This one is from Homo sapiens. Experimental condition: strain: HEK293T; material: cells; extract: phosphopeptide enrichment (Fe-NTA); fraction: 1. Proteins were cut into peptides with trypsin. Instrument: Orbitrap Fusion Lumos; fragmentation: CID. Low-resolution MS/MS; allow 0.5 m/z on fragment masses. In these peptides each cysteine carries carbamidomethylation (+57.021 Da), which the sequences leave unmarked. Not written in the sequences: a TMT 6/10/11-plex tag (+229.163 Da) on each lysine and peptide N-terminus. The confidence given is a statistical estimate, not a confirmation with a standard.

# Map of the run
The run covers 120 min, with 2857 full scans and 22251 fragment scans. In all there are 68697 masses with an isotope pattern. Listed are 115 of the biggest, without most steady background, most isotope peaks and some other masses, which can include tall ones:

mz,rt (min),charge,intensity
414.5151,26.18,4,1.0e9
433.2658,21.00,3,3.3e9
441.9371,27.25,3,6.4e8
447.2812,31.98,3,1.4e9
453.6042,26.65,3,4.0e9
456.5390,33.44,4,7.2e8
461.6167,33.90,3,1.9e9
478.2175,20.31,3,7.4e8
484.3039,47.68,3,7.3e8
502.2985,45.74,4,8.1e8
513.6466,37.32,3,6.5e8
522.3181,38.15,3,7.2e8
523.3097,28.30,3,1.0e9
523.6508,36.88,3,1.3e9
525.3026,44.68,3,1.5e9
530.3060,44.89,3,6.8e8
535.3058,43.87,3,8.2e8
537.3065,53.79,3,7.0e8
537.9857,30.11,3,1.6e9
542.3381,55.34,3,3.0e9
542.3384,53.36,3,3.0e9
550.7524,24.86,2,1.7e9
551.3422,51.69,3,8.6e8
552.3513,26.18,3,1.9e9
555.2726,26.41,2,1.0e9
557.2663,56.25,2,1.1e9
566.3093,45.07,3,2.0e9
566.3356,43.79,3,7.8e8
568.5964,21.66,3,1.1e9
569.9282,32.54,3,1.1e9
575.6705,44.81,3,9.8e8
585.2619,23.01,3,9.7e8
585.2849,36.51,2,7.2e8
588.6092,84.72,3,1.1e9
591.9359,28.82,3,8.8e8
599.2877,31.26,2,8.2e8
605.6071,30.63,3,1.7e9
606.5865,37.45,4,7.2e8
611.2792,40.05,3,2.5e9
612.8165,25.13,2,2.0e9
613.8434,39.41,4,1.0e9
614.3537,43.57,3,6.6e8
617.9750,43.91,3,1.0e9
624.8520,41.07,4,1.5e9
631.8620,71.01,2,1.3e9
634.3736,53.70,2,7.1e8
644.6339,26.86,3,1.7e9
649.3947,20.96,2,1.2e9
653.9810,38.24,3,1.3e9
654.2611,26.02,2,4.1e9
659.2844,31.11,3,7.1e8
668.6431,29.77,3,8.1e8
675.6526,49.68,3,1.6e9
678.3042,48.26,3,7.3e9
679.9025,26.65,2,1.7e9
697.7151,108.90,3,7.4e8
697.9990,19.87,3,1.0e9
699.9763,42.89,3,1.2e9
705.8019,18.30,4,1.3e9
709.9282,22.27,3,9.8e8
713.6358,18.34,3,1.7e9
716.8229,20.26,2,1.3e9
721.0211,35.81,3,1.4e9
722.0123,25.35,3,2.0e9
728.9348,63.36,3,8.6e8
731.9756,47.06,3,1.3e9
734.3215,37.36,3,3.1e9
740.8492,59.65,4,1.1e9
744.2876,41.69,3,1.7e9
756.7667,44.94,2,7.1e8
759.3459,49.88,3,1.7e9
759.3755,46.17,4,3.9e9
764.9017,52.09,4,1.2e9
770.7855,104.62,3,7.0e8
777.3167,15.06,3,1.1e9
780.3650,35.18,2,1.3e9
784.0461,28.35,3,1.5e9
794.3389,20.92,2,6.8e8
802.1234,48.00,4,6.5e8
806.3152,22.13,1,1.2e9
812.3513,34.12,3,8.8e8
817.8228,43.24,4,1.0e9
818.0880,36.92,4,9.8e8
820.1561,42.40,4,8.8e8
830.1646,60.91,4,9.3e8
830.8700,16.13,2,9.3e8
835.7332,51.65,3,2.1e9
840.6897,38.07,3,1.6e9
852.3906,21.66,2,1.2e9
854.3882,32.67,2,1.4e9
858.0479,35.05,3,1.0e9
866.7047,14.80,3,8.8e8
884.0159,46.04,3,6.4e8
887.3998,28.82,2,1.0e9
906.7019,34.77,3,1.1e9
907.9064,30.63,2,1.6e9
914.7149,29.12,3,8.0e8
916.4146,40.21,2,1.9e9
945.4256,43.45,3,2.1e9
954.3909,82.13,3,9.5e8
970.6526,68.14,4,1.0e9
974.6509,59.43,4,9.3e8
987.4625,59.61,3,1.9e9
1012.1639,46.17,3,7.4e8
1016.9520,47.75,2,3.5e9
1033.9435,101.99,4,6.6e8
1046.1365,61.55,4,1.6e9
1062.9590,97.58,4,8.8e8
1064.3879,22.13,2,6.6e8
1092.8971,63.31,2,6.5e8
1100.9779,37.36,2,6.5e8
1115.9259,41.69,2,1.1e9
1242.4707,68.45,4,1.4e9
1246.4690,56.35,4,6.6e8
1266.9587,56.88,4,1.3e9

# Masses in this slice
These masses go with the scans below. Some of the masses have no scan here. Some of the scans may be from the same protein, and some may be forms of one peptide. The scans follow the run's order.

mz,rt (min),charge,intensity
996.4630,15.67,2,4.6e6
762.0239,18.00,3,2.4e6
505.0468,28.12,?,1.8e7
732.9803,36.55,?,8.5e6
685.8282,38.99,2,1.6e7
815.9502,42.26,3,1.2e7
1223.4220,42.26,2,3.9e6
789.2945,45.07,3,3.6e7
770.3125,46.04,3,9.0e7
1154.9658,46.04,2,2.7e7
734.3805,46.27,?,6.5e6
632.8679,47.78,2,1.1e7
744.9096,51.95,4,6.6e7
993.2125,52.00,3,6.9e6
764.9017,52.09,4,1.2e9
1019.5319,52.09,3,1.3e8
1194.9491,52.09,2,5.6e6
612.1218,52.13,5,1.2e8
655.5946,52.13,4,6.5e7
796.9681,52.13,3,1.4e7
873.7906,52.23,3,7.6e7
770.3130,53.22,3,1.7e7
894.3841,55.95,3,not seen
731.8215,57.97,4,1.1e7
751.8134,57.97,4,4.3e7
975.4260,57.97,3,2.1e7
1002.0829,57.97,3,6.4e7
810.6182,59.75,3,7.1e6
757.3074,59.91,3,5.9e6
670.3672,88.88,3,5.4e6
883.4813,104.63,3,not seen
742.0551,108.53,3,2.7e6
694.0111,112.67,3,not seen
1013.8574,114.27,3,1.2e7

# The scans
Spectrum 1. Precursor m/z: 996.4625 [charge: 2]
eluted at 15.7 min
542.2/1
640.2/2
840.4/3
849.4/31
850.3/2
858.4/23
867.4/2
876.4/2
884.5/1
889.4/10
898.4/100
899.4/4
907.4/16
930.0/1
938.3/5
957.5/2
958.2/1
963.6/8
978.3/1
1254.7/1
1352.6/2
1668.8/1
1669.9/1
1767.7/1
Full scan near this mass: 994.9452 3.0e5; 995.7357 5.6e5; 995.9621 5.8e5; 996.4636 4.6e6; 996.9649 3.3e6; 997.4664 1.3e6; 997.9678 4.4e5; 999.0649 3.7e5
Fragment assignments: 1254.7 = y6-98 | 542.2 = b3-98
Plausible peptides:
  S(ph)QDRKS(ph)ES(ph)K, 50%
From: Scaffold attachment factor B2 (SAFB2, Q14151), if the peptide is right

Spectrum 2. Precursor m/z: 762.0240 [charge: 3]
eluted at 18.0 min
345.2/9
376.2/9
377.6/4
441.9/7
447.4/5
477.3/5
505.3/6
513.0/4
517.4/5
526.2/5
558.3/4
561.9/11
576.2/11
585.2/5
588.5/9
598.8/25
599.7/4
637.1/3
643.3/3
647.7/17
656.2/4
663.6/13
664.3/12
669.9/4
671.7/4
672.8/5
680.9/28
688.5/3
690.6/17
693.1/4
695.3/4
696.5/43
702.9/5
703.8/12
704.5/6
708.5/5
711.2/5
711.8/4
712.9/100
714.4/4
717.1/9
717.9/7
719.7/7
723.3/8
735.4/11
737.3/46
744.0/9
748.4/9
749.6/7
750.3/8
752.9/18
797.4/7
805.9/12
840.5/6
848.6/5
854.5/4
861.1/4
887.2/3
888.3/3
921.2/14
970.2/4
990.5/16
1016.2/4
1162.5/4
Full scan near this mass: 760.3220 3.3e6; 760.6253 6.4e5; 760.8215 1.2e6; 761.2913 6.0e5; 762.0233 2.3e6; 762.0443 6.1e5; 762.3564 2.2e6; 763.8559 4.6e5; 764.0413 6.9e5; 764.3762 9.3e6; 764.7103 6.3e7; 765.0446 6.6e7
Fragment assignments: 376.2 = y1 | 447.4 = y2 | 748.4 = y5 | 990.5 = y7 | 717.1 = y12(2+) | 345.2 = b1 | 561.9 = b8(2+) | 797.4 = b13(2+) | 558.3 = y3-18 | 377.6 = b5-98(2+) | 441.9 = b6-98(2+) | 477.3 = b7-98(2+) | 513.0 = b8-98(2+) | 598.8 = b10-98(2+) | 805.9 = b14-98(2+) | 647.7 = b10(2+) or y16(3+)
Plausible peptides:
  DSRPS(ph)QAAGDNQGDEAK, 75%
  DS(ph)RPSQAAGDNQGDEAK, 20%
The fragments leave the site open.
From: Thyroid hormone receptor-associated protein 3 (THRAP3, Q9Y2W1)

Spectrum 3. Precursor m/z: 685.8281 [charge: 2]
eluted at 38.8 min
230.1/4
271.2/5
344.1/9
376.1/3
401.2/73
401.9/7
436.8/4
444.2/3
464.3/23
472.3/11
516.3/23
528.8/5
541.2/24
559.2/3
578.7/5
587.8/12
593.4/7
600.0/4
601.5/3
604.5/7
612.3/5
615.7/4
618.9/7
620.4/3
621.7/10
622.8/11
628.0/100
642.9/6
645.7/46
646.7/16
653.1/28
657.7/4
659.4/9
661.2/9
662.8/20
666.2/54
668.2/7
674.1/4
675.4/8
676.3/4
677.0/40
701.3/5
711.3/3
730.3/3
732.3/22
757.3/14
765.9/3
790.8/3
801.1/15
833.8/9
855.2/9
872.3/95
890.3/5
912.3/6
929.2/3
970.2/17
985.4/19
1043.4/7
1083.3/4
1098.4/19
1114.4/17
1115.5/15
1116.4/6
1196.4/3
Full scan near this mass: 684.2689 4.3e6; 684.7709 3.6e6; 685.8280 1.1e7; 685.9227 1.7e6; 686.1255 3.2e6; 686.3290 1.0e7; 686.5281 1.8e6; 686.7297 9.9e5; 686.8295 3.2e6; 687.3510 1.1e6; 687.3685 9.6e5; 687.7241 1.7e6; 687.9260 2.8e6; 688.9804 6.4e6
Fragment assignments: 401.2 = y3 | 516.3 = y4 | 344.1 = b1 | 472.3 = b2 | 559.2 = b3 | 855.2 = b5 | 970.2 = b6 | 1196.4 = b8 | 271.2 = y2-17 | 541.2 = b3-18 | 757.3 = b5-98 | 872.3 = b6-98 | 985.4 = b7-98 | 1098.4 = b8-98 | 444.2 = a2 | 677.0 = p-18(2+)
Plausible peptides:
  NQSS(ph)EDILR, 50%
  NQS(ph)SEDILR, 45%
The fragments leave the site open.
From: Apoptosis-stimulating of p53 protein 2 (TP53BP2, Q13625)

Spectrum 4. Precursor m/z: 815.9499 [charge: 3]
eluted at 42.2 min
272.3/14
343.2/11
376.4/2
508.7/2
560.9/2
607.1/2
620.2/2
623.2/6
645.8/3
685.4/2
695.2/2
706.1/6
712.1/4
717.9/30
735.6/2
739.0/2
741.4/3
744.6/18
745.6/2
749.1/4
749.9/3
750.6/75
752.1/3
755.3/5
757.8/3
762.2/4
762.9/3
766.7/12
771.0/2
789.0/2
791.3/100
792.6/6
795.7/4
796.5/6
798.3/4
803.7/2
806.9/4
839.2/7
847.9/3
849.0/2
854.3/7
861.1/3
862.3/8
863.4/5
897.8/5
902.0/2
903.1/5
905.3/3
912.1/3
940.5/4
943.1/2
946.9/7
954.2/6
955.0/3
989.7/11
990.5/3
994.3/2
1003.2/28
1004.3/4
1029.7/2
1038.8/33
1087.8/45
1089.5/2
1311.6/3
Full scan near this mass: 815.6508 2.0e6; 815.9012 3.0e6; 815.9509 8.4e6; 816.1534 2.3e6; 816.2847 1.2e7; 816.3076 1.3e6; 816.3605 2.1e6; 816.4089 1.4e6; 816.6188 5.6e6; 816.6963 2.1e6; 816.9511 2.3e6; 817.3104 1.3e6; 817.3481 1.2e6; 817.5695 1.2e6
Fragment assignments: 343.2 = y3 | 623.2 = y5 | 839.2 = y7 | 792.6 = y12(2+) | 620.2 = b3 | 749.1 = b4 | 862.3 = b5 | 1087.8 = b15(2+) | 741.4 = y7-98 | 607.1 = b8-98(2+) | 755.3 = b10-98(2+) | 946.9 = b13-98(2+) | 1003.2 = b14-98(2+) | 1038.8 = b15-98(2+)
Plausible peptides:
  M(ox)NEEIS(ph)S(ph)DS(ph)ESES(ph)LAPR, 85%
From: U3 small nucleolar RNA-interacting protein 2 (RRP9, O43818)

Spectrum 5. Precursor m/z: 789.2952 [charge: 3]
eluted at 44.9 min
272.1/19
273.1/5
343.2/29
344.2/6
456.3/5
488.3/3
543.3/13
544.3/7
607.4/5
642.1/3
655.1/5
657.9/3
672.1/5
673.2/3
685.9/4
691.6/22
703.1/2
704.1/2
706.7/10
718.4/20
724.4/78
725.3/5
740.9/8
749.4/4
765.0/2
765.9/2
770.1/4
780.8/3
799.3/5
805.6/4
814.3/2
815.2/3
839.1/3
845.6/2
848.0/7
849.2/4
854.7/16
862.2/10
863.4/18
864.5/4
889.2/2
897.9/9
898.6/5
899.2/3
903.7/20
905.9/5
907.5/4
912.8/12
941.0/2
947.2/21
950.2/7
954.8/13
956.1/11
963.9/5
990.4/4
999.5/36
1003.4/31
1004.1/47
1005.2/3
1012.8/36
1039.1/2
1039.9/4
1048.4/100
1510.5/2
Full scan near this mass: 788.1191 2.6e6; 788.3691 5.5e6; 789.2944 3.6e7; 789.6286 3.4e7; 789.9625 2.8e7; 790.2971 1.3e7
Compared with scan 4, the neutral mass is about 79.96 Da lighter. Shared peaks include that scan's b4, b5 and y3. Shifted by that mass: scan 4's y5 to 543.3.
Fragment assignments: 272.1 = y2 | 343.2 = y3 | 456.3 = y4 | 543.3 = y5 | 672.1 = y6 | 749.4 = b4 | 862.2 = b5 | 956.1 = b13(2+) | 1012.8 = b14(2+) | 889.2 = y15-98(2+) | 607.4 = b8-98(2+) | 1510.5 = b10-17 | 863.4 = b12-98(2+) | 1003.4 = b14-18(2+) | 903.7 = b12-18(2+) or b12-17(2+) | 947.2 = b13-18(2+) or b13-17(2+)
Plausible peptides:
  M(ox)NEEIS(ph)S(ph)DSES(ph)ESLAPR, 50%
  M(ox)NEEIS(ph)SDS(ph)ES(ph)ESLAPR, 15%
  M(ox)NEEISS(ph)DS(ph)ES(ph)ESLAPR, 15%
  M(ox)NEEIS(ph)S(ph)DS(ph)ESESLAPR, 10%
The fragments leave the site open.
From: U3 small nucleolar RNA-interacting protein 2 (RRP9, O43818)

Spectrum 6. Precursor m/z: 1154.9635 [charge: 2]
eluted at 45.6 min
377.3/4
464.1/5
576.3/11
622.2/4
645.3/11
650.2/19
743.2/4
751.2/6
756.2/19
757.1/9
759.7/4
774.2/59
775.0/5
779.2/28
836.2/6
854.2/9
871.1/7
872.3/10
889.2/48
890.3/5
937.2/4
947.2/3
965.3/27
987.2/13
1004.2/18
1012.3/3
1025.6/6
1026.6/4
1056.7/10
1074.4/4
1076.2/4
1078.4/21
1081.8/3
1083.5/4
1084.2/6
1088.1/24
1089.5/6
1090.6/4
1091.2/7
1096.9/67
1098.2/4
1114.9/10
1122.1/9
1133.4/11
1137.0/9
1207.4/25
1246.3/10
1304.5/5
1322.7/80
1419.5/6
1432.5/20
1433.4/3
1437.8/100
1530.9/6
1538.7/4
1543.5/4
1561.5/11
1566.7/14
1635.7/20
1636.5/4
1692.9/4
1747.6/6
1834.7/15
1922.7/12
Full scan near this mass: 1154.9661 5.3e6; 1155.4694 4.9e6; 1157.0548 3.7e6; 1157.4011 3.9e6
Fragment assignments: 576.3 = y5 | 743.2 = y6 | 872.3 = y7 | 987.2 = y8 | 377.3 = b1 | 464.1 = b2 | 650.2 = b4 | 779.2 = b5 | 836.2 = b6 | 965.3 = b7 | 1078.4 = b8 | 1207.4 = b9 | 1322.7 = b10 | 1437.8 = b11 | 1566.7 = b12 | 645.3 = y6-98 | 774.2 = y7-98 | 854.2 = y7-18 | 889.2 = y8-98 | 1004.2 = y9-98 | 1084.2 = y9-18 | 1133.4 = y10-98 | 1246.3 = y11-98 | 1432.5 = y13-98 | 1561.5 = y14-98 | 1747.6 = y16-98 | 1834.7 = y17-98 | 947.2 = b7-18 | 1304.5 = b10-18 | 1419.5 = b11-18 | 1635.7 = b13-98 | 1922.7 = b16-98 | 622.2 = a4 | 751.2 = a5 | 937.2 = a7 | 1538.7 = a12 | 775.0 = y7-98+i | 890.3 = y8-98+i | 1433.4 = y13-98+i | 1636.5 = b13-98+i
Plausible peptides:
  FSGEEGEIEDDES(ph)GTENR, 90%
  FSGEEGEIEDDESGT(ph)ENR, 5%
The fragments leave the site open.
From: Thyroid hormone receptor-associated protein 3 (THRAP3, Q9Y2W1)

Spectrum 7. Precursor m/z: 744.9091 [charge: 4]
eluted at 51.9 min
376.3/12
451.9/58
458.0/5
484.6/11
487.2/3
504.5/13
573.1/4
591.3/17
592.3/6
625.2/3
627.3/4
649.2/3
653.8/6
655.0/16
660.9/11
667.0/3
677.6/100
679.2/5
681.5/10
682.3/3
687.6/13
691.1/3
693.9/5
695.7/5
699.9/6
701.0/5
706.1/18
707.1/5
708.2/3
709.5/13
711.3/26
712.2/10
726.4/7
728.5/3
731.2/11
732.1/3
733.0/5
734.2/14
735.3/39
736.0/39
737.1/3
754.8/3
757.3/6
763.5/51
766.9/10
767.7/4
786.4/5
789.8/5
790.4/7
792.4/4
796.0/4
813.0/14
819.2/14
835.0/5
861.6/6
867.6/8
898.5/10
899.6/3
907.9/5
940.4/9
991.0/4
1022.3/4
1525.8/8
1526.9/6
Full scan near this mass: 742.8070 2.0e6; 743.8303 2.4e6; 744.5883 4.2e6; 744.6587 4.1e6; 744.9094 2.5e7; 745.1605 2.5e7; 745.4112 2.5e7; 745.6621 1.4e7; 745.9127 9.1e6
Fragment assignments: 376.3 = y1 | 504.5 = y2 | 591.3 = y3 | 735.3 = y5 | 898.5 = y6 | 1525.8 = y13 | 763.5 = y13(2+) | 487.2 = y2-17 | 706.1 = y12-18(2+) | 677.6 = b7-98(2+) | 940.4 = b13-98(2+) | 991.0 = b14-98(2+) | 736.0 = y17(3+) or y18-98(3+) | 592.3 = y3+i | 899.6 = y6+i | 1526.9 = y13+i
Plausible peptides:
  KSPVGKS(ph)PPSTGSTYGSSQK, 50%
  KS(ph)PVGKSPPSTGSTYGSSQK, 35%
The fragments leave the site open.
From: Thyroid hormone receptor-associated protein 3 (THRAP3, Q9Y2W1)

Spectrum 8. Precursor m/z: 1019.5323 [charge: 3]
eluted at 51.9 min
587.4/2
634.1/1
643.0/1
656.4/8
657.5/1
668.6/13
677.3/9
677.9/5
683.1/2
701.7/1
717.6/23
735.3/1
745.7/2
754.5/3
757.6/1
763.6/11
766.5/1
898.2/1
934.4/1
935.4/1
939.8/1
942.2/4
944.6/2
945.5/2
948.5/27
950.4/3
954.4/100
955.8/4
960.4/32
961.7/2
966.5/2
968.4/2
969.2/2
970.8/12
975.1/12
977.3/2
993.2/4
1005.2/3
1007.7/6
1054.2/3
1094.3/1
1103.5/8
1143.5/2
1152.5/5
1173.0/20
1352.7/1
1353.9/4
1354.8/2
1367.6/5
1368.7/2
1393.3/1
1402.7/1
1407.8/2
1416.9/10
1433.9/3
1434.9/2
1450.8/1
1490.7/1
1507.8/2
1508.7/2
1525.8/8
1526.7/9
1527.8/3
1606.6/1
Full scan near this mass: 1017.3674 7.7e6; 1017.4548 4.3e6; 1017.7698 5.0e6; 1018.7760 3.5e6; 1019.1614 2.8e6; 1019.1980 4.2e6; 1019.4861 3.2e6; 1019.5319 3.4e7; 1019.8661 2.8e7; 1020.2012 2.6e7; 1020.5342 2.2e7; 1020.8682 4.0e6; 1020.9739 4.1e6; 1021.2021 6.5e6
Fragment assignments: 1525.8 = y13 | 763.6 = y13(2+) | 1054.2 = y16(2+) | 754.5 = b2 | 950.4 = b4 | 1007.7 = b5 | 683.1 = b6(2+) | 1508.7 = y13-17 | 1005.2 = y16-98(2+) | 656.4 = b2-98 | 1433.9 = b7-98 | 948.5 = b11-18(2+) | 717.6 = b7-98(2+) or y5-18 | 1103.5 = y17(2+) or y18-98(2+) | 657.5 = b2-98+i | 1434.9 = b7-98+i | 1526.7 = y13+i
Plausible peptides:
  KS(ph)PVGKS(ph)PPSTGSTYGSSQK, 90%
From: Thyroid hormone receptor-associated protein 3 (THRAP3, Q9Y2W1)

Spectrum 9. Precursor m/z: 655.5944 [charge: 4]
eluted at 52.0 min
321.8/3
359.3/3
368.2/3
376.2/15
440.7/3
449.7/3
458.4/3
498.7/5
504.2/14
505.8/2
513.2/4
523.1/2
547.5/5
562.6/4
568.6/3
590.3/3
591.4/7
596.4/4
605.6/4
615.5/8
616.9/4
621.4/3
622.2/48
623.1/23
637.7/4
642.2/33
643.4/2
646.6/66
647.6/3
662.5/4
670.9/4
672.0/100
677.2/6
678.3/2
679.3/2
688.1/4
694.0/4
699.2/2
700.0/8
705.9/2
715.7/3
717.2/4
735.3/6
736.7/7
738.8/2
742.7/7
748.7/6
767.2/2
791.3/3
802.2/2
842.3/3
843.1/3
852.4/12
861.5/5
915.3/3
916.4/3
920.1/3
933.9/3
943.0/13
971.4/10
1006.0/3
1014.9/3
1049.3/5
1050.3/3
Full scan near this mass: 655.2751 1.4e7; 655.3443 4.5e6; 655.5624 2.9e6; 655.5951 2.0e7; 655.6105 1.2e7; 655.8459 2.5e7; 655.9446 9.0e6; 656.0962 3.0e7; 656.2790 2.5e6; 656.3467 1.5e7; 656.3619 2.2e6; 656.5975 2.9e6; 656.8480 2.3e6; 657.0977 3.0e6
Fragment assignments: 376.2 = y1 | 504.2 = y2 | 591.4 = y3 | 735.3 = y5 | 513.2 = b3 | 943.0 = b14(2+) | 971.4 = b15(2+) | 498.7 = b6-98(2+) | 852.4 = b13-18(2+)
Plausible peptides:
  SPVGKS(ph)PPSTGSTYGSSQK, 85%
  S(ph)PVGKSPPSTGSTYGSSQK, 10%
The fragments leave the site open.
From: Thyroid hormone receptor-associated protein 3 (THRAP3, Q9Y2W1)

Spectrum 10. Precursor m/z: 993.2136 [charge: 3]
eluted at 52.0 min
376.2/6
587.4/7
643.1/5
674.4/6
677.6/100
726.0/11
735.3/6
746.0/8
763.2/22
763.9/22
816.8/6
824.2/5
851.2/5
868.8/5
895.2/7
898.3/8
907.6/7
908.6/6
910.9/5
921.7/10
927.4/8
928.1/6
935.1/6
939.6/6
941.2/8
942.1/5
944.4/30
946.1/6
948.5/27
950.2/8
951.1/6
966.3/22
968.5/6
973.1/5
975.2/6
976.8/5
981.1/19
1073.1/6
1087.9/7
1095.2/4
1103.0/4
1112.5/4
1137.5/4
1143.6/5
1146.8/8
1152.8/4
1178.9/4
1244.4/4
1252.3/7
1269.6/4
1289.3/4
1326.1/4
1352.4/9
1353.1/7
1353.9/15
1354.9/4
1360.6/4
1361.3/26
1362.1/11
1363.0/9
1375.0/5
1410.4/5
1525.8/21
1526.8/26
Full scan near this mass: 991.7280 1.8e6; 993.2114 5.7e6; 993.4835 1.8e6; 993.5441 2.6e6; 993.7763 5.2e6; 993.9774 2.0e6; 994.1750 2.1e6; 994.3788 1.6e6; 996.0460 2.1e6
Fragment assignments: 376.2 = y1 | 735.3 = y5 | 898.3 = y6 | 1143.6 = y9 | 1525.8 = y13 | 763.9 = y13(2+) | 587.4 = b1 | 674.4 = b2 | 927.4 = b5 | 946.1 = b12(2+) | 1103.0 = y18-98(2+) | 1146.8 = y19-98(2+) | 1353.9 = b7-98 | 677.6 = b7-98(2+) | 726.0 = b8-98(2+) | 1252.3 = b19-98(2+) | 1354.9 = b7-98+i
Plausible peptides:
  KSPVGKS(ph)PPSTGSTYGSSQK with an M+1 precursor, 85%
From: Thyroid hormone receptor-associated protein 3 (THRAP3, Q9Y2W1)

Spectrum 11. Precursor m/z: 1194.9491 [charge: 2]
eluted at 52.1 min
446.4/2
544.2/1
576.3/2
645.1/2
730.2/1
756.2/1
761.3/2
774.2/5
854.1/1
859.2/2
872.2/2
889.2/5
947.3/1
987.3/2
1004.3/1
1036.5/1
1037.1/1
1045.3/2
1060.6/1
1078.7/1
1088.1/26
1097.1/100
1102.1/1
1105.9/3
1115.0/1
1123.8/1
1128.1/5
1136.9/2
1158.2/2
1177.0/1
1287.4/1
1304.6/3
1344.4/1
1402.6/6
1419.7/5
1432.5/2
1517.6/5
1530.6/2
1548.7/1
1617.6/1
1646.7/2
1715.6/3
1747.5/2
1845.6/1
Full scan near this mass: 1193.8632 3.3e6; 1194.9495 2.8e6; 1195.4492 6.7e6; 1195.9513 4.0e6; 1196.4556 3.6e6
Compared with scan 6, this peptide measures about 79.97 Da heavier. Recurring here: scan 6's y8. Shifted by that mass: scan 6's b5 to 859.2, b7 to 1045.3, b10 to 1402.6, b11 to 1517.6.
Fragment assignments: 987.3 = y8 | 859.2 = b5 | 1045.3 = b7 | 1402.6 = b10 | 1517.6 = b11 | 774.2 = y7-98 | 889.2 = y8-98 | 1004.3 = y9-98 | 1432.5 = y13-98 | 1747.5 = y16-98 | 446.4 = b2-98 | 761.3 = b5-98 | 1060.6 = b8-98 | 1304.6 = b10-98 | 1419.7 = b11-98 | 1548.7 = b12-98 | 1715.6 = b13-98
Plausible peptides:
  FS(ph)GEEGEIEDDES(ph)GTENR, 95%
From: Thyroid hormone receptor-associated protein 3 (THRAP3, Q9Y2W1)

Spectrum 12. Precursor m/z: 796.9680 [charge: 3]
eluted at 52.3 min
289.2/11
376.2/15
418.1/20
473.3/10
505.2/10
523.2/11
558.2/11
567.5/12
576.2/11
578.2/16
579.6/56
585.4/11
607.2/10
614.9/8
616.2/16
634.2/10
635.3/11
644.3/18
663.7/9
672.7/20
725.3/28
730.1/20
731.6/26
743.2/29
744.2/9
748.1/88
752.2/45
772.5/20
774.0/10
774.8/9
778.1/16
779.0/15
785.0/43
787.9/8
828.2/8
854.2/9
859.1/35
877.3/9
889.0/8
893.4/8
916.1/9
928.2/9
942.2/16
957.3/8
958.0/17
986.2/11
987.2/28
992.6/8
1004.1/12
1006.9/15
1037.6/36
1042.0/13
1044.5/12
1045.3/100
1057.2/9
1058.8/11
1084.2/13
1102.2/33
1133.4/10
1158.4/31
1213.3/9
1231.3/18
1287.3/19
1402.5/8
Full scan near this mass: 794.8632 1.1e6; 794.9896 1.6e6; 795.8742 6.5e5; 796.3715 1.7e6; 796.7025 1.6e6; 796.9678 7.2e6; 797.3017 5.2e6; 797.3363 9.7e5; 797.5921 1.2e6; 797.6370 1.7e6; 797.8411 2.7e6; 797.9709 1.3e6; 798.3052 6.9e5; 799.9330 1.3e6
Same neutral mass as scan 11, at another charge and at about the same time. The peaks in common include scan 11's b5, b7, b10 and y8.
Fragment assignments: 418.1 = y3 | 576.2 = y5 | 743.2 = y6 | 987.2 = y8 | 1102.2 = y9 | 1231.3 = y10 | 616.2 = y10(2+) | 672.7 = y11(2+) | 1006.9 = y17(2+) | 730.1 = b4 | 859.1 = b5 | 1045.3 = b7 | 1158.4 = b8 | 579.6 = b8(2+) | 1287.3 = b9 | 644.3 = b9(2+) | 1402.5 = b10 | 986.2 = b15(2+) | 854.2 = y7-18 | 1133.4 = y10-98 | 1213.3 = y10-18 | 607.2 = y10-18(2+) | 663.7 = y11-18(2+) | 635.3 = b9-18(2+) | 1042.0 = b16-18(2+) | 1058.8 = b17-98(2+) | 744.2 = y6+i
Plausible peptides:
  FS(ph)GEEGEIEDDES(ph)GTENR, 80%
  FS(ph)GEEGEIEDDESGT(ph)ENR, 15%
The fragments leave the site open.
From: Thyroid hormone receptor-associated protein 3 (THRAP3, Q9Y2W1)

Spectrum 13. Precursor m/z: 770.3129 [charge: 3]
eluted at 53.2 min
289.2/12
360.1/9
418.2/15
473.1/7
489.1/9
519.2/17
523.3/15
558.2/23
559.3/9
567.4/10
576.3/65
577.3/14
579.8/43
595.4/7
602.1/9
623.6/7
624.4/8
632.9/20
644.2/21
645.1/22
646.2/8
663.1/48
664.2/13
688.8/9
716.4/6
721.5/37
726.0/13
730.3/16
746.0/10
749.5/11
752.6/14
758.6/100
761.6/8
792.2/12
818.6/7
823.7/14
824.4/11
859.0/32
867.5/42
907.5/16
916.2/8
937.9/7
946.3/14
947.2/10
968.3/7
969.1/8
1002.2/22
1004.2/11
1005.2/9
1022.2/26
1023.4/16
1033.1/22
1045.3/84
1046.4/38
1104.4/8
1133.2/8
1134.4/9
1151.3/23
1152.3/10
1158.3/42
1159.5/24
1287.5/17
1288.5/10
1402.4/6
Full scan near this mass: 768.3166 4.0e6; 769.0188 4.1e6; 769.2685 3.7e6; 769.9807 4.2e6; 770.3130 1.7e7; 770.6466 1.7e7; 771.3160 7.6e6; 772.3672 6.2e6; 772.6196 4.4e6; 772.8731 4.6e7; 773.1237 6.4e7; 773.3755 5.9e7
Against scan 11, this peptide measures about 79.97 Da lighter. Shared peaks include that scan's b7 and b10. Moved by the same mass: scan 11's y8 to 907.5.
Fragment assignments: 289.2 = y2 | 418.2 = y3 | 519.2 = y4 | 663.1 = y6 | 792.2 = y7 | 907.5 = y8 | 1022.2 = y9 | 1151.3 = y10 | 632.9 = y11(2+) | 726.0 = y13(2+) | 730.3 = b4 | 916.2 = b6 | 1045.3 = b7 | 1158.3 = b8 | 579.8 = b8(2+) | 1287.5 = b9 | 644.2 = b9(2+) | 1402.4 = b10 | 823.7 = b12(2+) | 867.5 = b13(2+) | 946.3 = b15(2+) | 558.2 = y5-18 | 645.1 = y6-18 | 1133.2 = y10-18 | 1134.4 = y10-17 | 623.6 = y11-18(2+) | 595.4 = b9-98(2+) | 576.3 = y5 or y10(2+) | 559.3 = y5-18+i | 664.2 = y6+i | 1023.4 = y9+i | 1046.4 = b7+i | 1152.3 = y10+i | 1159.5 = b8+i | 1288.5 = b9+i
Plausible peptides:
  FS(ph)GEEGEIEDDESGTENR, 99%
From: Thyroid hormone receptor-associated protein 3 (THRAP3, Q9Y2W1)

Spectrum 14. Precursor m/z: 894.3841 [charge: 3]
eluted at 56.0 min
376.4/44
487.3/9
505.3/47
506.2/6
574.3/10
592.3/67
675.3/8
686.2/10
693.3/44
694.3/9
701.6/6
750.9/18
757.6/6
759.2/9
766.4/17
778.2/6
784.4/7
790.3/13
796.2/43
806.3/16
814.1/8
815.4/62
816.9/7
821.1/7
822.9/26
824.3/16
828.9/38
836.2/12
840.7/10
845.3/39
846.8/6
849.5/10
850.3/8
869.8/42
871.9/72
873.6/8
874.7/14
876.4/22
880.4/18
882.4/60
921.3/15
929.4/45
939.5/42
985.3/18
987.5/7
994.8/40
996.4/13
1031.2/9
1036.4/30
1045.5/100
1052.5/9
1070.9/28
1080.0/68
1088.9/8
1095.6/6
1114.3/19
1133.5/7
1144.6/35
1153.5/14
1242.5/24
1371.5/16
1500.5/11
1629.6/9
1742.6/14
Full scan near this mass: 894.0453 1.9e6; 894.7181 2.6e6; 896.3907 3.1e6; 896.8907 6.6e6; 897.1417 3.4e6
Fragment assignments: 376.4 = y1 | 505.3 = y2 | 592.3 = y3 | 693.3 = y4 | 824.3 = y5 | 939.5 = y6 | 1052.5 = y7 | 784.4 = y11(2+) | 985.3 = b6 | 1114.3 = b7 | 1242.5 = b8 | 1371.5 = b9 | 686.2 = b9(2+) | 1500.5 = b10 | 750.9 = b10(2+) | 1629.6 = b11 | 815.4 = b11(2+) | 1742.6 = b12 | 871.9 = b12(2+) | 929.4 = b13(2+) | 994.8 = b14(2+) | 1045.5 = b15(2+) | 1088.9 = b16(2+) | 487.3 = y2-18 | 574.3 = y3-18 | 675.3 = y4-18 | 759.2 = b5-98 | 701.6 = b10-98(2+) | 766.4 = b11-98(2+) | 822.9 = b12-98(2+) | 880.4 = b13-98(2+) | 996.4 = b15-98(2+) | 1036.4 = b15-18(2+) | 1080.0 = b16-18(2+) | 806.3 = y5-18 or b11-18(2+) | 1144.6 = b17-18(2+) or b8-98 | 506.2 = y2+i | 694.3 = y4+i
Plausible peptides:
  ES(ph)ESDQEQEEEIDMTSEK, 50%
  ESES(ph)DQEQEEEIDMTSEK, 45%
The fragments leave the site open.
From: Ankyrin-2 (ANK2, Q01484)

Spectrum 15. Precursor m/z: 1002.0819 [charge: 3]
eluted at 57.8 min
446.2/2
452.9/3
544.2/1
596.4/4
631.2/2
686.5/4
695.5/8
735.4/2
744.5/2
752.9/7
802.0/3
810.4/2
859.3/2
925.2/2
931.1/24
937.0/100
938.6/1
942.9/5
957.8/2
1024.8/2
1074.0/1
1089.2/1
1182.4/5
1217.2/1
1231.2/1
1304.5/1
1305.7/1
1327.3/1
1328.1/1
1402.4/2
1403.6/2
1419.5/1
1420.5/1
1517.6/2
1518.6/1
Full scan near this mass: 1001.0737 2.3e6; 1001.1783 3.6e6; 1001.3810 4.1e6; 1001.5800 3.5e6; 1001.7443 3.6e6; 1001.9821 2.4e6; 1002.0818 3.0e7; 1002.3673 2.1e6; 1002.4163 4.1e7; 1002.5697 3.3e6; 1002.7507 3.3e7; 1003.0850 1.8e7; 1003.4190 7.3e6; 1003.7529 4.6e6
Fragment assignments: 452.9 = y5(2+) | 596.4 = y8(2+) | 695.5 = y10-98(2+) | 752.9 = y11-98(2+) | 931.1 = y14-98(2+) | 1024.8 = y16-98(2+) | 1182.4 = y19-98(2+) | 446.2 = b2-98 | 1304.5 = b10-98 | 1419.5 = b11-98 | 937.0 = b15-98(2+) | 1305.7 = b10-98+i | 1420.5 = b11-98+i
Plausible peptides:
  FS(ph)GEEGEIEDDES(ph)GTENREEK, 90%
  FS(ph)GEEGEIEDDESGT(ph)ENREEK, 5%
The fragments leave the site open.
From: Thyroid hormone receptor-associated protein 3 (THRAP3, Q9Y2W1)

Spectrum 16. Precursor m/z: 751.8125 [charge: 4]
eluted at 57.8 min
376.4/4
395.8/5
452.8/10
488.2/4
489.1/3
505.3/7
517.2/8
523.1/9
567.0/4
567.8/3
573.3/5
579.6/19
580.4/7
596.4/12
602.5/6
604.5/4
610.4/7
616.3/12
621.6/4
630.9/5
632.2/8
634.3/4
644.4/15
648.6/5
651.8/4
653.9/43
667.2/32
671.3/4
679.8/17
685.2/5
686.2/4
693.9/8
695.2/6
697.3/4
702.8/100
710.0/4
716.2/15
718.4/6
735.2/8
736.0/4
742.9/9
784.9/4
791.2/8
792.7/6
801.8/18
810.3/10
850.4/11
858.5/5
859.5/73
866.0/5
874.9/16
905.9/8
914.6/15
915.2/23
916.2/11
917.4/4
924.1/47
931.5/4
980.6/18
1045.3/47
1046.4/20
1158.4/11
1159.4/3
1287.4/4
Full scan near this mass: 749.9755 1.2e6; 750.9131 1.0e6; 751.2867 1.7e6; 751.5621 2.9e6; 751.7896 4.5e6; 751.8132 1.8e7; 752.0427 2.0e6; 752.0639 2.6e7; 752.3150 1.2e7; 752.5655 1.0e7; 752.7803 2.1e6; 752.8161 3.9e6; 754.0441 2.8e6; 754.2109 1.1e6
Compared with scan 13, the neutral mass is about 695.30 Da heavier. Recurring here: that scan's b7, b8, b9 and b9(2+). Shifted by that mass, divided by the ion's charge: scan 13's y11(2+) to 980.6 (y14(2+) here).
Fragment assignments: 505.3 = y2 | 634.3 = y3 | 395.8 = y4(2+) | 452.8 = y5(2+) | 596.4 = y8(2+) | 679.8 = y9(2+) | 801.8 = y11(2+) | 859.5 = y12(2+) | 924.1 = y13(2+) | 980.6 = y14(2+) | 653.9 = y14(3+) | 716.2 = y16(3+) | 1045.3 = b7 | 523.1 = b7(2+) | 1158.4 = b8 | 1287.4 = b9 | 644.4 = b9(2+) | 488.2 = y2-17 | 630.9 = y9-98(2+) | 695.2 = y10-98(2+) | 810.3 = y12-98(2+) | 850.4 = y12-18(2+) | 874.9 = y13-98(2+) | 931.5 = y14-98(2+) | 632.2 = b4-98 | 616.3 = y3-18 or y13(3+) | 1046.4 = b7+i | 1159.4 = b8+i
Plausible peptides:
  FS(ph)GEEGEIEDDES(ph)GTENREEK, 95%
From: Thyroid hormone receptor-associated protein 3 (THRAP3, Q9Y2W1)

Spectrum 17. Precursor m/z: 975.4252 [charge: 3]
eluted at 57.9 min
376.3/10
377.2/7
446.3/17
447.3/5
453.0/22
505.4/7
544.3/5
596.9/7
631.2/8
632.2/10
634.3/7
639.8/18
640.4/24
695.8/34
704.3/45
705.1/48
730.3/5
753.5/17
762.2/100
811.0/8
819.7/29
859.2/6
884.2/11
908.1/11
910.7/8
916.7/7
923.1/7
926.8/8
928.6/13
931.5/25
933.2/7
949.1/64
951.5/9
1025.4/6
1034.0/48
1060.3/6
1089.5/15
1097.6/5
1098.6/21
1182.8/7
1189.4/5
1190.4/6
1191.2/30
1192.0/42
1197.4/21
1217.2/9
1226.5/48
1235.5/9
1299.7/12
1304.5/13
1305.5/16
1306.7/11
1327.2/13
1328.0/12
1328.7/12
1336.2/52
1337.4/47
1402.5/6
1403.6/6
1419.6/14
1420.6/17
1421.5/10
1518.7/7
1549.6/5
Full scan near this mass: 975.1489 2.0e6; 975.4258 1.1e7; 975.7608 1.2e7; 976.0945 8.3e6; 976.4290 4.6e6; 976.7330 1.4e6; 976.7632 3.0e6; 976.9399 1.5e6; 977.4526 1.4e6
Compared with scan 16, the neutral mass is about 79.97 Da lighter. Recurring here: that scan's y5(2+). Moved by the same mass, divided by the ion's charge: scan 16's y11(2+) to 762.2, y12(2+) to 819.7, y13(2+) to 884.2.
Fragment assignments: 453.0 = y5(2+) | 1192.0 = y8 | 704.3 = y10(2+) | 762.2 = y11(2+) | 819.7 = y12(2+) | 884.2 = y13(2+) | 1191.2 = y19(2+) | 916.7 = b6 | 695.8 = y10-18(2+) | 1226.5 = b20-98(2+)
Plausible peptides:
  FS(ph)GEEGEIEDDESGTENREEK, 99%
From: Thyroid hormone receptor-associated protein 3 (THRAP3, Q9Y2W1)

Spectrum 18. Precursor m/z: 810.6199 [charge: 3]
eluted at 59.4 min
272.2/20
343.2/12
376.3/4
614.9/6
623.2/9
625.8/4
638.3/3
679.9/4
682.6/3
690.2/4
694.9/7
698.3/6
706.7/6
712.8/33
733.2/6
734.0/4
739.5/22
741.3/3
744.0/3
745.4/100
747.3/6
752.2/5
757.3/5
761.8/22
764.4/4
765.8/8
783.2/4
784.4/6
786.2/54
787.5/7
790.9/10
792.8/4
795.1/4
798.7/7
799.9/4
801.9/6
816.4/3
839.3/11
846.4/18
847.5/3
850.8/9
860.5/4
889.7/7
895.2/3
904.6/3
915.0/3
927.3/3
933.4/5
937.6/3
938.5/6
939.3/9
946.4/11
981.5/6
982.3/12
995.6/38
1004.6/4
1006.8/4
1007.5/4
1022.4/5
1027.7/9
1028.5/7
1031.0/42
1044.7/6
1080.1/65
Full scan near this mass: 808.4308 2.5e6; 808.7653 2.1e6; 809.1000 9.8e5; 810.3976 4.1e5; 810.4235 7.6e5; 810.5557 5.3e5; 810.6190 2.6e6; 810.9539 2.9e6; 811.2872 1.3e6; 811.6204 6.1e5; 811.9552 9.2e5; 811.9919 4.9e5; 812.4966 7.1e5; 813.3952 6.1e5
Compared with scan 4, the neutral mass is about 15.99 Da lighter. The peaks in common include scan 4's y3, y5, y7 and y12(2+). Shifted by that mass, divided by the ion's charge: that scan's b4 to 733.2, b5 to 846.4, b15(2+) to 1080.1.
Fragment assignments: 272.2 = y2 | 343.2 = y3 | 623.2 = y5 | 839.3 = y7 | 625.8 = y10(2+) | 792.8 = y12(2+) | 733.2 = b4 | 846.4 = b5 | 1080.1 = b15(2+) | 741.3 = y7-98 | 747.3 = b10-98(2+) | 790.9 = b11-98(2+) | 939.3 = b13-98(2+) | 995.6 = b14-98(2+) | 1031.0 = b15-98(2+) | 847.5 = b5+i
Plausible peptides:
  MNEEIS(ph)S(ph)DS(ph)ESES(ph)LAPR, 85%
  MNEEIS(ph)S(ph)DS(ph)ES(ph)ESLAPR, 5%
The fragments leave the site open.
From: U3 small nucleolar RNA-interacting protein 2 (RRP9, O43818)

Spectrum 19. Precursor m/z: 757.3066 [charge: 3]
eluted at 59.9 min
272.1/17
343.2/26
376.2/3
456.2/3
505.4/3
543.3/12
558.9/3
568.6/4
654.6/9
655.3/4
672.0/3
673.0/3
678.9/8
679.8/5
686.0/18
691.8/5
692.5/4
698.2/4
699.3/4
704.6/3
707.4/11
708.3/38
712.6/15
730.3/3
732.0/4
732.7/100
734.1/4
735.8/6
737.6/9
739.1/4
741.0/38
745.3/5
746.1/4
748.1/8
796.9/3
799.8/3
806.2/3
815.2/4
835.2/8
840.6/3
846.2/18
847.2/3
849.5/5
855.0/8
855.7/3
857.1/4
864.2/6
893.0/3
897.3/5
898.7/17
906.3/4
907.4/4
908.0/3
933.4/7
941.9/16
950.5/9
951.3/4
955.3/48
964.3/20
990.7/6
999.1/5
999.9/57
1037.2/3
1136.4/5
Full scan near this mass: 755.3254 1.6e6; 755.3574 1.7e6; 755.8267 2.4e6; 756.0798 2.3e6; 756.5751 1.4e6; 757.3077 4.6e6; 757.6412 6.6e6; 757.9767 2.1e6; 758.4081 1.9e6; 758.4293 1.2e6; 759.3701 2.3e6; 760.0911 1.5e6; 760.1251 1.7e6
Compared with scan 18, this peptide measures about 159.94 Da lighter. Recurring here: scan 18's b5, y2 and y3. Shifted by that mass, divided by the ion's charge: that scan's b15(2+) to 999.9, y12(2+) to 712.6.
Fragment assignments: 272.1 = y2 | 343.2 = y3 | 456.2 = y4 | 543.3 = y5 | 712.6 = y12(2+) | 955.3 = y16(2+) | 846.2 = b5 | 933.4 = b6 | 691.8 = b9(2+) | 799.8 = b11(2+) | 864.2 = b12(2+) | 964.3 = b14(2+) | 999.9 = b15(2+) | 655.3 = y6-17 | 906.3 = y16-98(2+) | 707.4 = b10-98(2+) | 898.7 = y15(2+) or b13-18(2+) | 847.2 = b5+i
Plausible peptides:
  MNEEISS(ph)DS(ph)ESESLAPR, 70%
  MNEEISS(ph)DSES(ph)ESLAPR, 10%
  MNEEIS(ph)SDS(ph)ESESLAPR, 5%
  MNEEISSDS(ph)ES(ph)ESLAPR, 5%
The fragments leave the site open.
From: U3 small nucleolar RNA-interacting protein 2 (RRP9, O43818)

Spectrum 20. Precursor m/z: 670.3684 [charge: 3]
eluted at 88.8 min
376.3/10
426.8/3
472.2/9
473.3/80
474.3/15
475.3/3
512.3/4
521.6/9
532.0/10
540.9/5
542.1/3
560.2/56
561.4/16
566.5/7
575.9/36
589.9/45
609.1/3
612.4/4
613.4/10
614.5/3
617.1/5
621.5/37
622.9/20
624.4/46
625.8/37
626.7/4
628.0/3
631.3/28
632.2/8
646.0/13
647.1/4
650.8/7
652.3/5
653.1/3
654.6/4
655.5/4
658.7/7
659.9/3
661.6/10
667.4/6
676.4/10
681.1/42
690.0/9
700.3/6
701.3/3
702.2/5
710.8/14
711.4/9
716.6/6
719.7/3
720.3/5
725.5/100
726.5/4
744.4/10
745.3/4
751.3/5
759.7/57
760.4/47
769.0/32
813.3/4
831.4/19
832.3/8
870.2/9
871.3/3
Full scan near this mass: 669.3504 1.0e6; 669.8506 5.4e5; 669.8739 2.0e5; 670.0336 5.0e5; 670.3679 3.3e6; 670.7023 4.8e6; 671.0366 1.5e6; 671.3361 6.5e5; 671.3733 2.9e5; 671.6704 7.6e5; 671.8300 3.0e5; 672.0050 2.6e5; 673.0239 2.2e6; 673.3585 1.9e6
Fragment assignments: 376.3 = y1 | 473.3 = y2 | 560.2 = y3 | 631.3 = y4 | 744.4 = y5 | 831.4 = y6 | 521.6 = y8(2+) | 700.3 = b4 | 589.9 = b8(2+) | 690.0 = b10(2+) | 725.5 = b11(2+) | 769.0 = b12(2+) | 540.9 = b8-98(2+) | 624.4 = b9-18(2+) | 676.4 = b11-98(2+) | 474.3 = y2+i | 561.4 = y3+i | 632.2 = y4+i | 701.3 = b4+i | 745.3 = y5+i | 832.3 = y6+i
Plausible peptides:
  HYGITS(ph)PISLASPK, 85%
  HYGIT(ph)SPISLASPK, 10%
The fragments leave the site open.
From: Poly(A) polymerase gamma (PAPOLG, Q9BWT3)

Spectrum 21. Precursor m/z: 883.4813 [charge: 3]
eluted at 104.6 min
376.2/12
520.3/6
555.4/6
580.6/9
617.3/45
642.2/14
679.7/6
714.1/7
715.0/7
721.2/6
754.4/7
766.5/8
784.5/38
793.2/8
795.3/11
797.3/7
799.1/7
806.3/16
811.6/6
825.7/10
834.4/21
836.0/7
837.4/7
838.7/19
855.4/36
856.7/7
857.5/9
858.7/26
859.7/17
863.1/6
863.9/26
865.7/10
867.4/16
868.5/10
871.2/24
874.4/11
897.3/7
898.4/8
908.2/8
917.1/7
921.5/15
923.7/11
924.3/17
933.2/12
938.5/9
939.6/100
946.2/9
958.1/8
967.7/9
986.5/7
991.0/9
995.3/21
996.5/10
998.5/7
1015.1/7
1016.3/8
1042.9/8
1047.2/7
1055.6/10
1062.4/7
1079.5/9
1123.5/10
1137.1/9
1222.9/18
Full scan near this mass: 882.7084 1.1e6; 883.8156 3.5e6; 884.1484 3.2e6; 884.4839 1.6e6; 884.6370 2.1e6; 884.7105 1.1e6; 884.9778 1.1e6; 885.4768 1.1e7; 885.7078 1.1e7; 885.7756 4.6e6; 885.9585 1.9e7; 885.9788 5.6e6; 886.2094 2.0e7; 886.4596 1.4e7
Fragment assignments: 376.2 = y1 | 520.3 = y3 | 617.3 = y4 | 784.5 = y5 | 897.3 = y6 | 714.1 = y11(2+) | 855.4 = y14(2+) | 555.4 = b3 | 642.2 = b4 | 939.6 = b7 | 1123.5 = b9 | 1222.9 = b10 | 933.2 = b16(2+) | 1137.1 = b20(2+) | 754.4 = y12-18(2+) | 863.1 = y15-98(2+) | 921.5 = b7-18 | 867.4 = b15-18(2+) | 967.7 = b17-98(2+)
Plausible peptides:
  VLLSPSIPSVGQDQTLS(ph)PGSK, 98%
From: Apoptosis-stimulating of p53 protein 2 (TP53BP2, Q13625)

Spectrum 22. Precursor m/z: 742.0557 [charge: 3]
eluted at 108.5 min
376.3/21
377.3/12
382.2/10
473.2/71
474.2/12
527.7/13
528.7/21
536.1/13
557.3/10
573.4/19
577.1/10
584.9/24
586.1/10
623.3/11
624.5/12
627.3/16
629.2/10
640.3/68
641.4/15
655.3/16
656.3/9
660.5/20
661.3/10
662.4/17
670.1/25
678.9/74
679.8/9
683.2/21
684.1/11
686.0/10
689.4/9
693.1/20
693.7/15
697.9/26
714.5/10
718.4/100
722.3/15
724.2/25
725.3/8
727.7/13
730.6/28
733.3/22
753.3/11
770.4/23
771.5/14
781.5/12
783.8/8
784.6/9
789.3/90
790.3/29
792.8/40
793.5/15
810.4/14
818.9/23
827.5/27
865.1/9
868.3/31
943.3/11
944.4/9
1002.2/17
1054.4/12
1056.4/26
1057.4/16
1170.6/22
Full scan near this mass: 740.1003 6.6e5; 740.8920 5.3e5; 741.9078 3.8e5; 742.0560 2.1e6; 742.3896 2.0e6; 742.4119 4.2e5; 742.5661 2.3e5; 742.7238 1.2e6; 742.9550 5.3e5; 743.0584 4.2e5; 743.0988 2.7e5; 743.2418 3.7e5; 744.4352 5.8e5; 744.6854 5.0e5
Fragment assignments: 376.3 = y1 | 473.2 = y2 | 640.3 = y3 | 753.3 = y4 | 868.3 = y5 | 1054.4 = y6 | 584.9 = y7(2+) | 718.4 = y10(2+) | 573.4 = b3 | 660.5 = b4 | 789.3 = b5 | 943.3 = b7 | 1056.4 = b8 | 528.7 = b8(2+) | 1170.6 = b9 | 678.9 = b10(2+) | 792.8 = b12(2+) | 623.3 = y3-17 | 655.3 = y4-98 | 770.4 = y5-98 | 827.5 = b13-98(2+) | 670.1 = y9(2+) or b10-18(2+) | 474.2 = y2+i | 656.3 = y4-98+i | 661.3 = b4+i | 771.5 = y5-98+i | 790.3 = b5+i | 944.4 = b7+i | 1057.4 = b8+i
Plausible peptides:
  MVISEPGLNWDIS(ph)PK, 99%
From: Little elongation complex subunit 2 (ICE2, Q659A1)

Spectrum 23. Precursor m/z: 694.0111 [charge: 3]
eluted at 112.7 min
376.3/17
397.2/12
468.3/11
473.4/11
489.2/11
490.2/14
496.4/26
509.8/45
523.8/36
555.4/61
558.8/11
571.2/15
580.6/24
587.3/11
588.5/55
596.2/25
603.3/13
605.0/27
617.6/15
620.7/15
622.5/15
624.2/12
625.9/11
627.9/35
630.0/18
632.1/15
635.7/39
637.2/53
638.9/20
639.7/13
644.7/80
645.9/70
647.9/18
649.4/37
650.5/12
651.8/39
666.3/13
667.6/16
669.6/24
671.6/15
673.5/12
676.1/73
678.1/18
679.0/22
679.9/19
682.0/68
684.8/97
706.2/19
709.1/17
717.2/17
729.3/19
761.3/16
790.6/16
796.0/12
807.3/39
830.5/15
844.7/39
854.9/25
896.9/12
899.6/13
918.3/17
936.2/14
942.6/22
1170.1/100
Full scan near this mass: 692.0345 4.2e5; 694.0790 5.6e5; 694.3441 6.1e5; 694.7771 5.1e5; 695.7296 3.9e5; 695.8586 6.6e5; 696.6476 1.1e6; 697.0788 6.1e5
Fragment assignments: 706.2 = y6 | 807.3 = y7 | 625.9 = y10(2+) | 603.3 = b3 | 830.5 = b6 | 637.2 = b9(2+) | 896.9 = b14(2+) | 587.3 = y5-18 | 899.6 = b7-98 | 523.8 = b8-98(2+) | 588.5 = b9-98(2+) | 638.9 = b10-98(2+) | 679.0 = b10-18(2+) | 490.2 = y4 or b2 | 796.0 = y14(2+) or b12(2+)
Plausible peptides:
  LFIGGLS(ph)FETTDDSLR, 99%
From: Heterogeneous nuclear ribonucleoprotein A3 (HNRNPA3, P51991)

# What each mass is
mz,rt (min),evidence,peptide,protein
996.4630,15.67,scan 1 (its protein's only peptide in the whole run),S(ph)QDRKS(ph)ES(ph)K (only a guess),"SAFB2, if the peptide is right (rests on one peptide)"
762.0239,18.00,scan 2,DSRPS(ph)QAAGDNQGDEAK (site uncertain),THRAP3
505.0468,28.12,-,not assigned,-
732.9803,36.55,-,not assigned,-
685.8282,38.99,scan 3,NQSS(ph)EDILR (site uncertain),TP53BP2
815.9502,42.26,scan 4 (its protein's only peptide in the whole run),M(ox)NEEIS(ph)S(ph)DS(ph)ESES(ph)LAPR,RRP9 (rests on one peptide)
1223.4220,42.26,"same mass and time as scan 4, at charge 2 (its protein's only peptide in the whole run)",M(ox)NEEIS(ph)S(ph)DS(ph)ESES(ph)LAPR,RRP9 (rests on one peptide)
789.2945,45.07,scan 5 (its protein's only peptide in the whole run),M(ox)NEEIS(ph)S(ph)DSES(ph)ESLAPR (site uncertain),RRP9 (rests on one peptide)
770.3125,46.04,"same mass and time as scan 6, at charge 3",FSGEEGEIEDDES(ph)GTENR (site uncertain),THRAP3
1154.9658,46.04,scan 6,FSGEEGEIEDDES(ph)GTENR (site uncertain),THRAP3
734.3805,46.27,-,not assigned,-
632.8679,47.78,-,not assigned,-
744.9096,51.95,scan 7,KSPVGKS(ph)PPSTGSTYGSSQK (site uncertain),THRAP3
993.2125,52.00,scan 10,KSPVGKS(ph)PPSTGSTYGSSQK with an M+1 precursor,THRAP3
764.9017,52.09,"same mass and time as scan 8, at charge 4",KS(ph)PVGKS(ph)PPSTGSTYGSSQK,THRAP3
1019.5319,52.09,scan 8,KS(ph)PVGKS(ph)PPSTGSTYGSSQK,THRAP3
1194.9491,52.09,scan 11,FS(ph)GEEGEIEDDES(ph)GTENR,THRAP3
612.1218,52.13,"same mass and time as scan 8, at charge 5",KS(ph)PVGKS(ph)PPSTGSTYGSSQK,THRAP3
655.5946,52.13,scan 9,SPVGKS(ph)PPSTGSTYGSSQK (site uncertain),THRAP3
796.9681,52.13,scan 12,FS(ph)GEEGEIEDDES(ph)GTENR (site uncertain),THRAP3
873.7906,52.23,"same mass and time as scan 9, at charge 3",SPVGKS(ph)PPSTGSTYGSSQK (site uncertain),THRAP3
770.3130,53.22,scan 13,FS(ph)GEEGEIEDDESGTENR,THRAP3
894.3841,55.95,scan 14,ES(ph)ESDQEQEEEIDMTSEK (site uncertain),ANK2
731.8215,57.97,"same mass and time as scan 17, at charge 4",FS(ph)GEEGEIEDDESGTENREEK,THRAP3
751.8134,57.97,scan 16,FS(ph)GEEGEIEDDES(ph)GTENREEK,THRAP3
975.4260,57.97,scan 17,FS(ph)GEEGEIEDDESGTENREEK,THRAP3
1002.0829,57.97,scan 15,FS(ph)GEEGEIEDDES(ph)GTENREEK (site uncertain),THRAP3
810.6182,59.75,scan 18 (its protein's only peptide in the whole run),MNEEIS(ph)S(ph)DS(ph)ESES(ph)LAPR (site uncertain),RRP9 (rests on one peptide)
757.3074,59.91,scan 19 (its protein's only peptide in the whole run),MNEEISS(ph)DS(ph)ESESLAPR (site uncertain),RRP9 (rests on one peptide)
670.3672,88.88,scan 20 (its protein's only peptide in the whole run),HYGITS(ph)PISLASPK (site uncertain),PAPOLG (rests on one peptide)
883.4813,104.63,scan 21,VLLSPSIPSVGQDQTLS(ph)PGSK,TP53BP2
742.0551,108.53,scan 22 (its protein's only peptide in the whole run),MVISEPGLNWDIS(ph)PK,ICE2 (rests on one peptide)
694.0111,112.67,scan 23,LFIGGLS(ph)FETTDDSLR,HNRNPA3
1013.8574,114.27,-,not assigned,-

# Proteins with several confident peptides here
- Scans 2, 6, 7, 8, 9, 10, 11, 12, 13, 15, 16 and 17: 5 peptides of Thyroid hormone receptor-associated protein 3 (THRAP3, Q9Y2W1). These scans cover residues 186-202, 314-333 and 927-947 of its 955 residues.
- Scans 3 and 21: 2 peptides of Apoptosis-stimulating of p53 protein 2 (TP53BP2, Q13625). These scans cover residues 478-486 and 553-573 of its 1128 residues.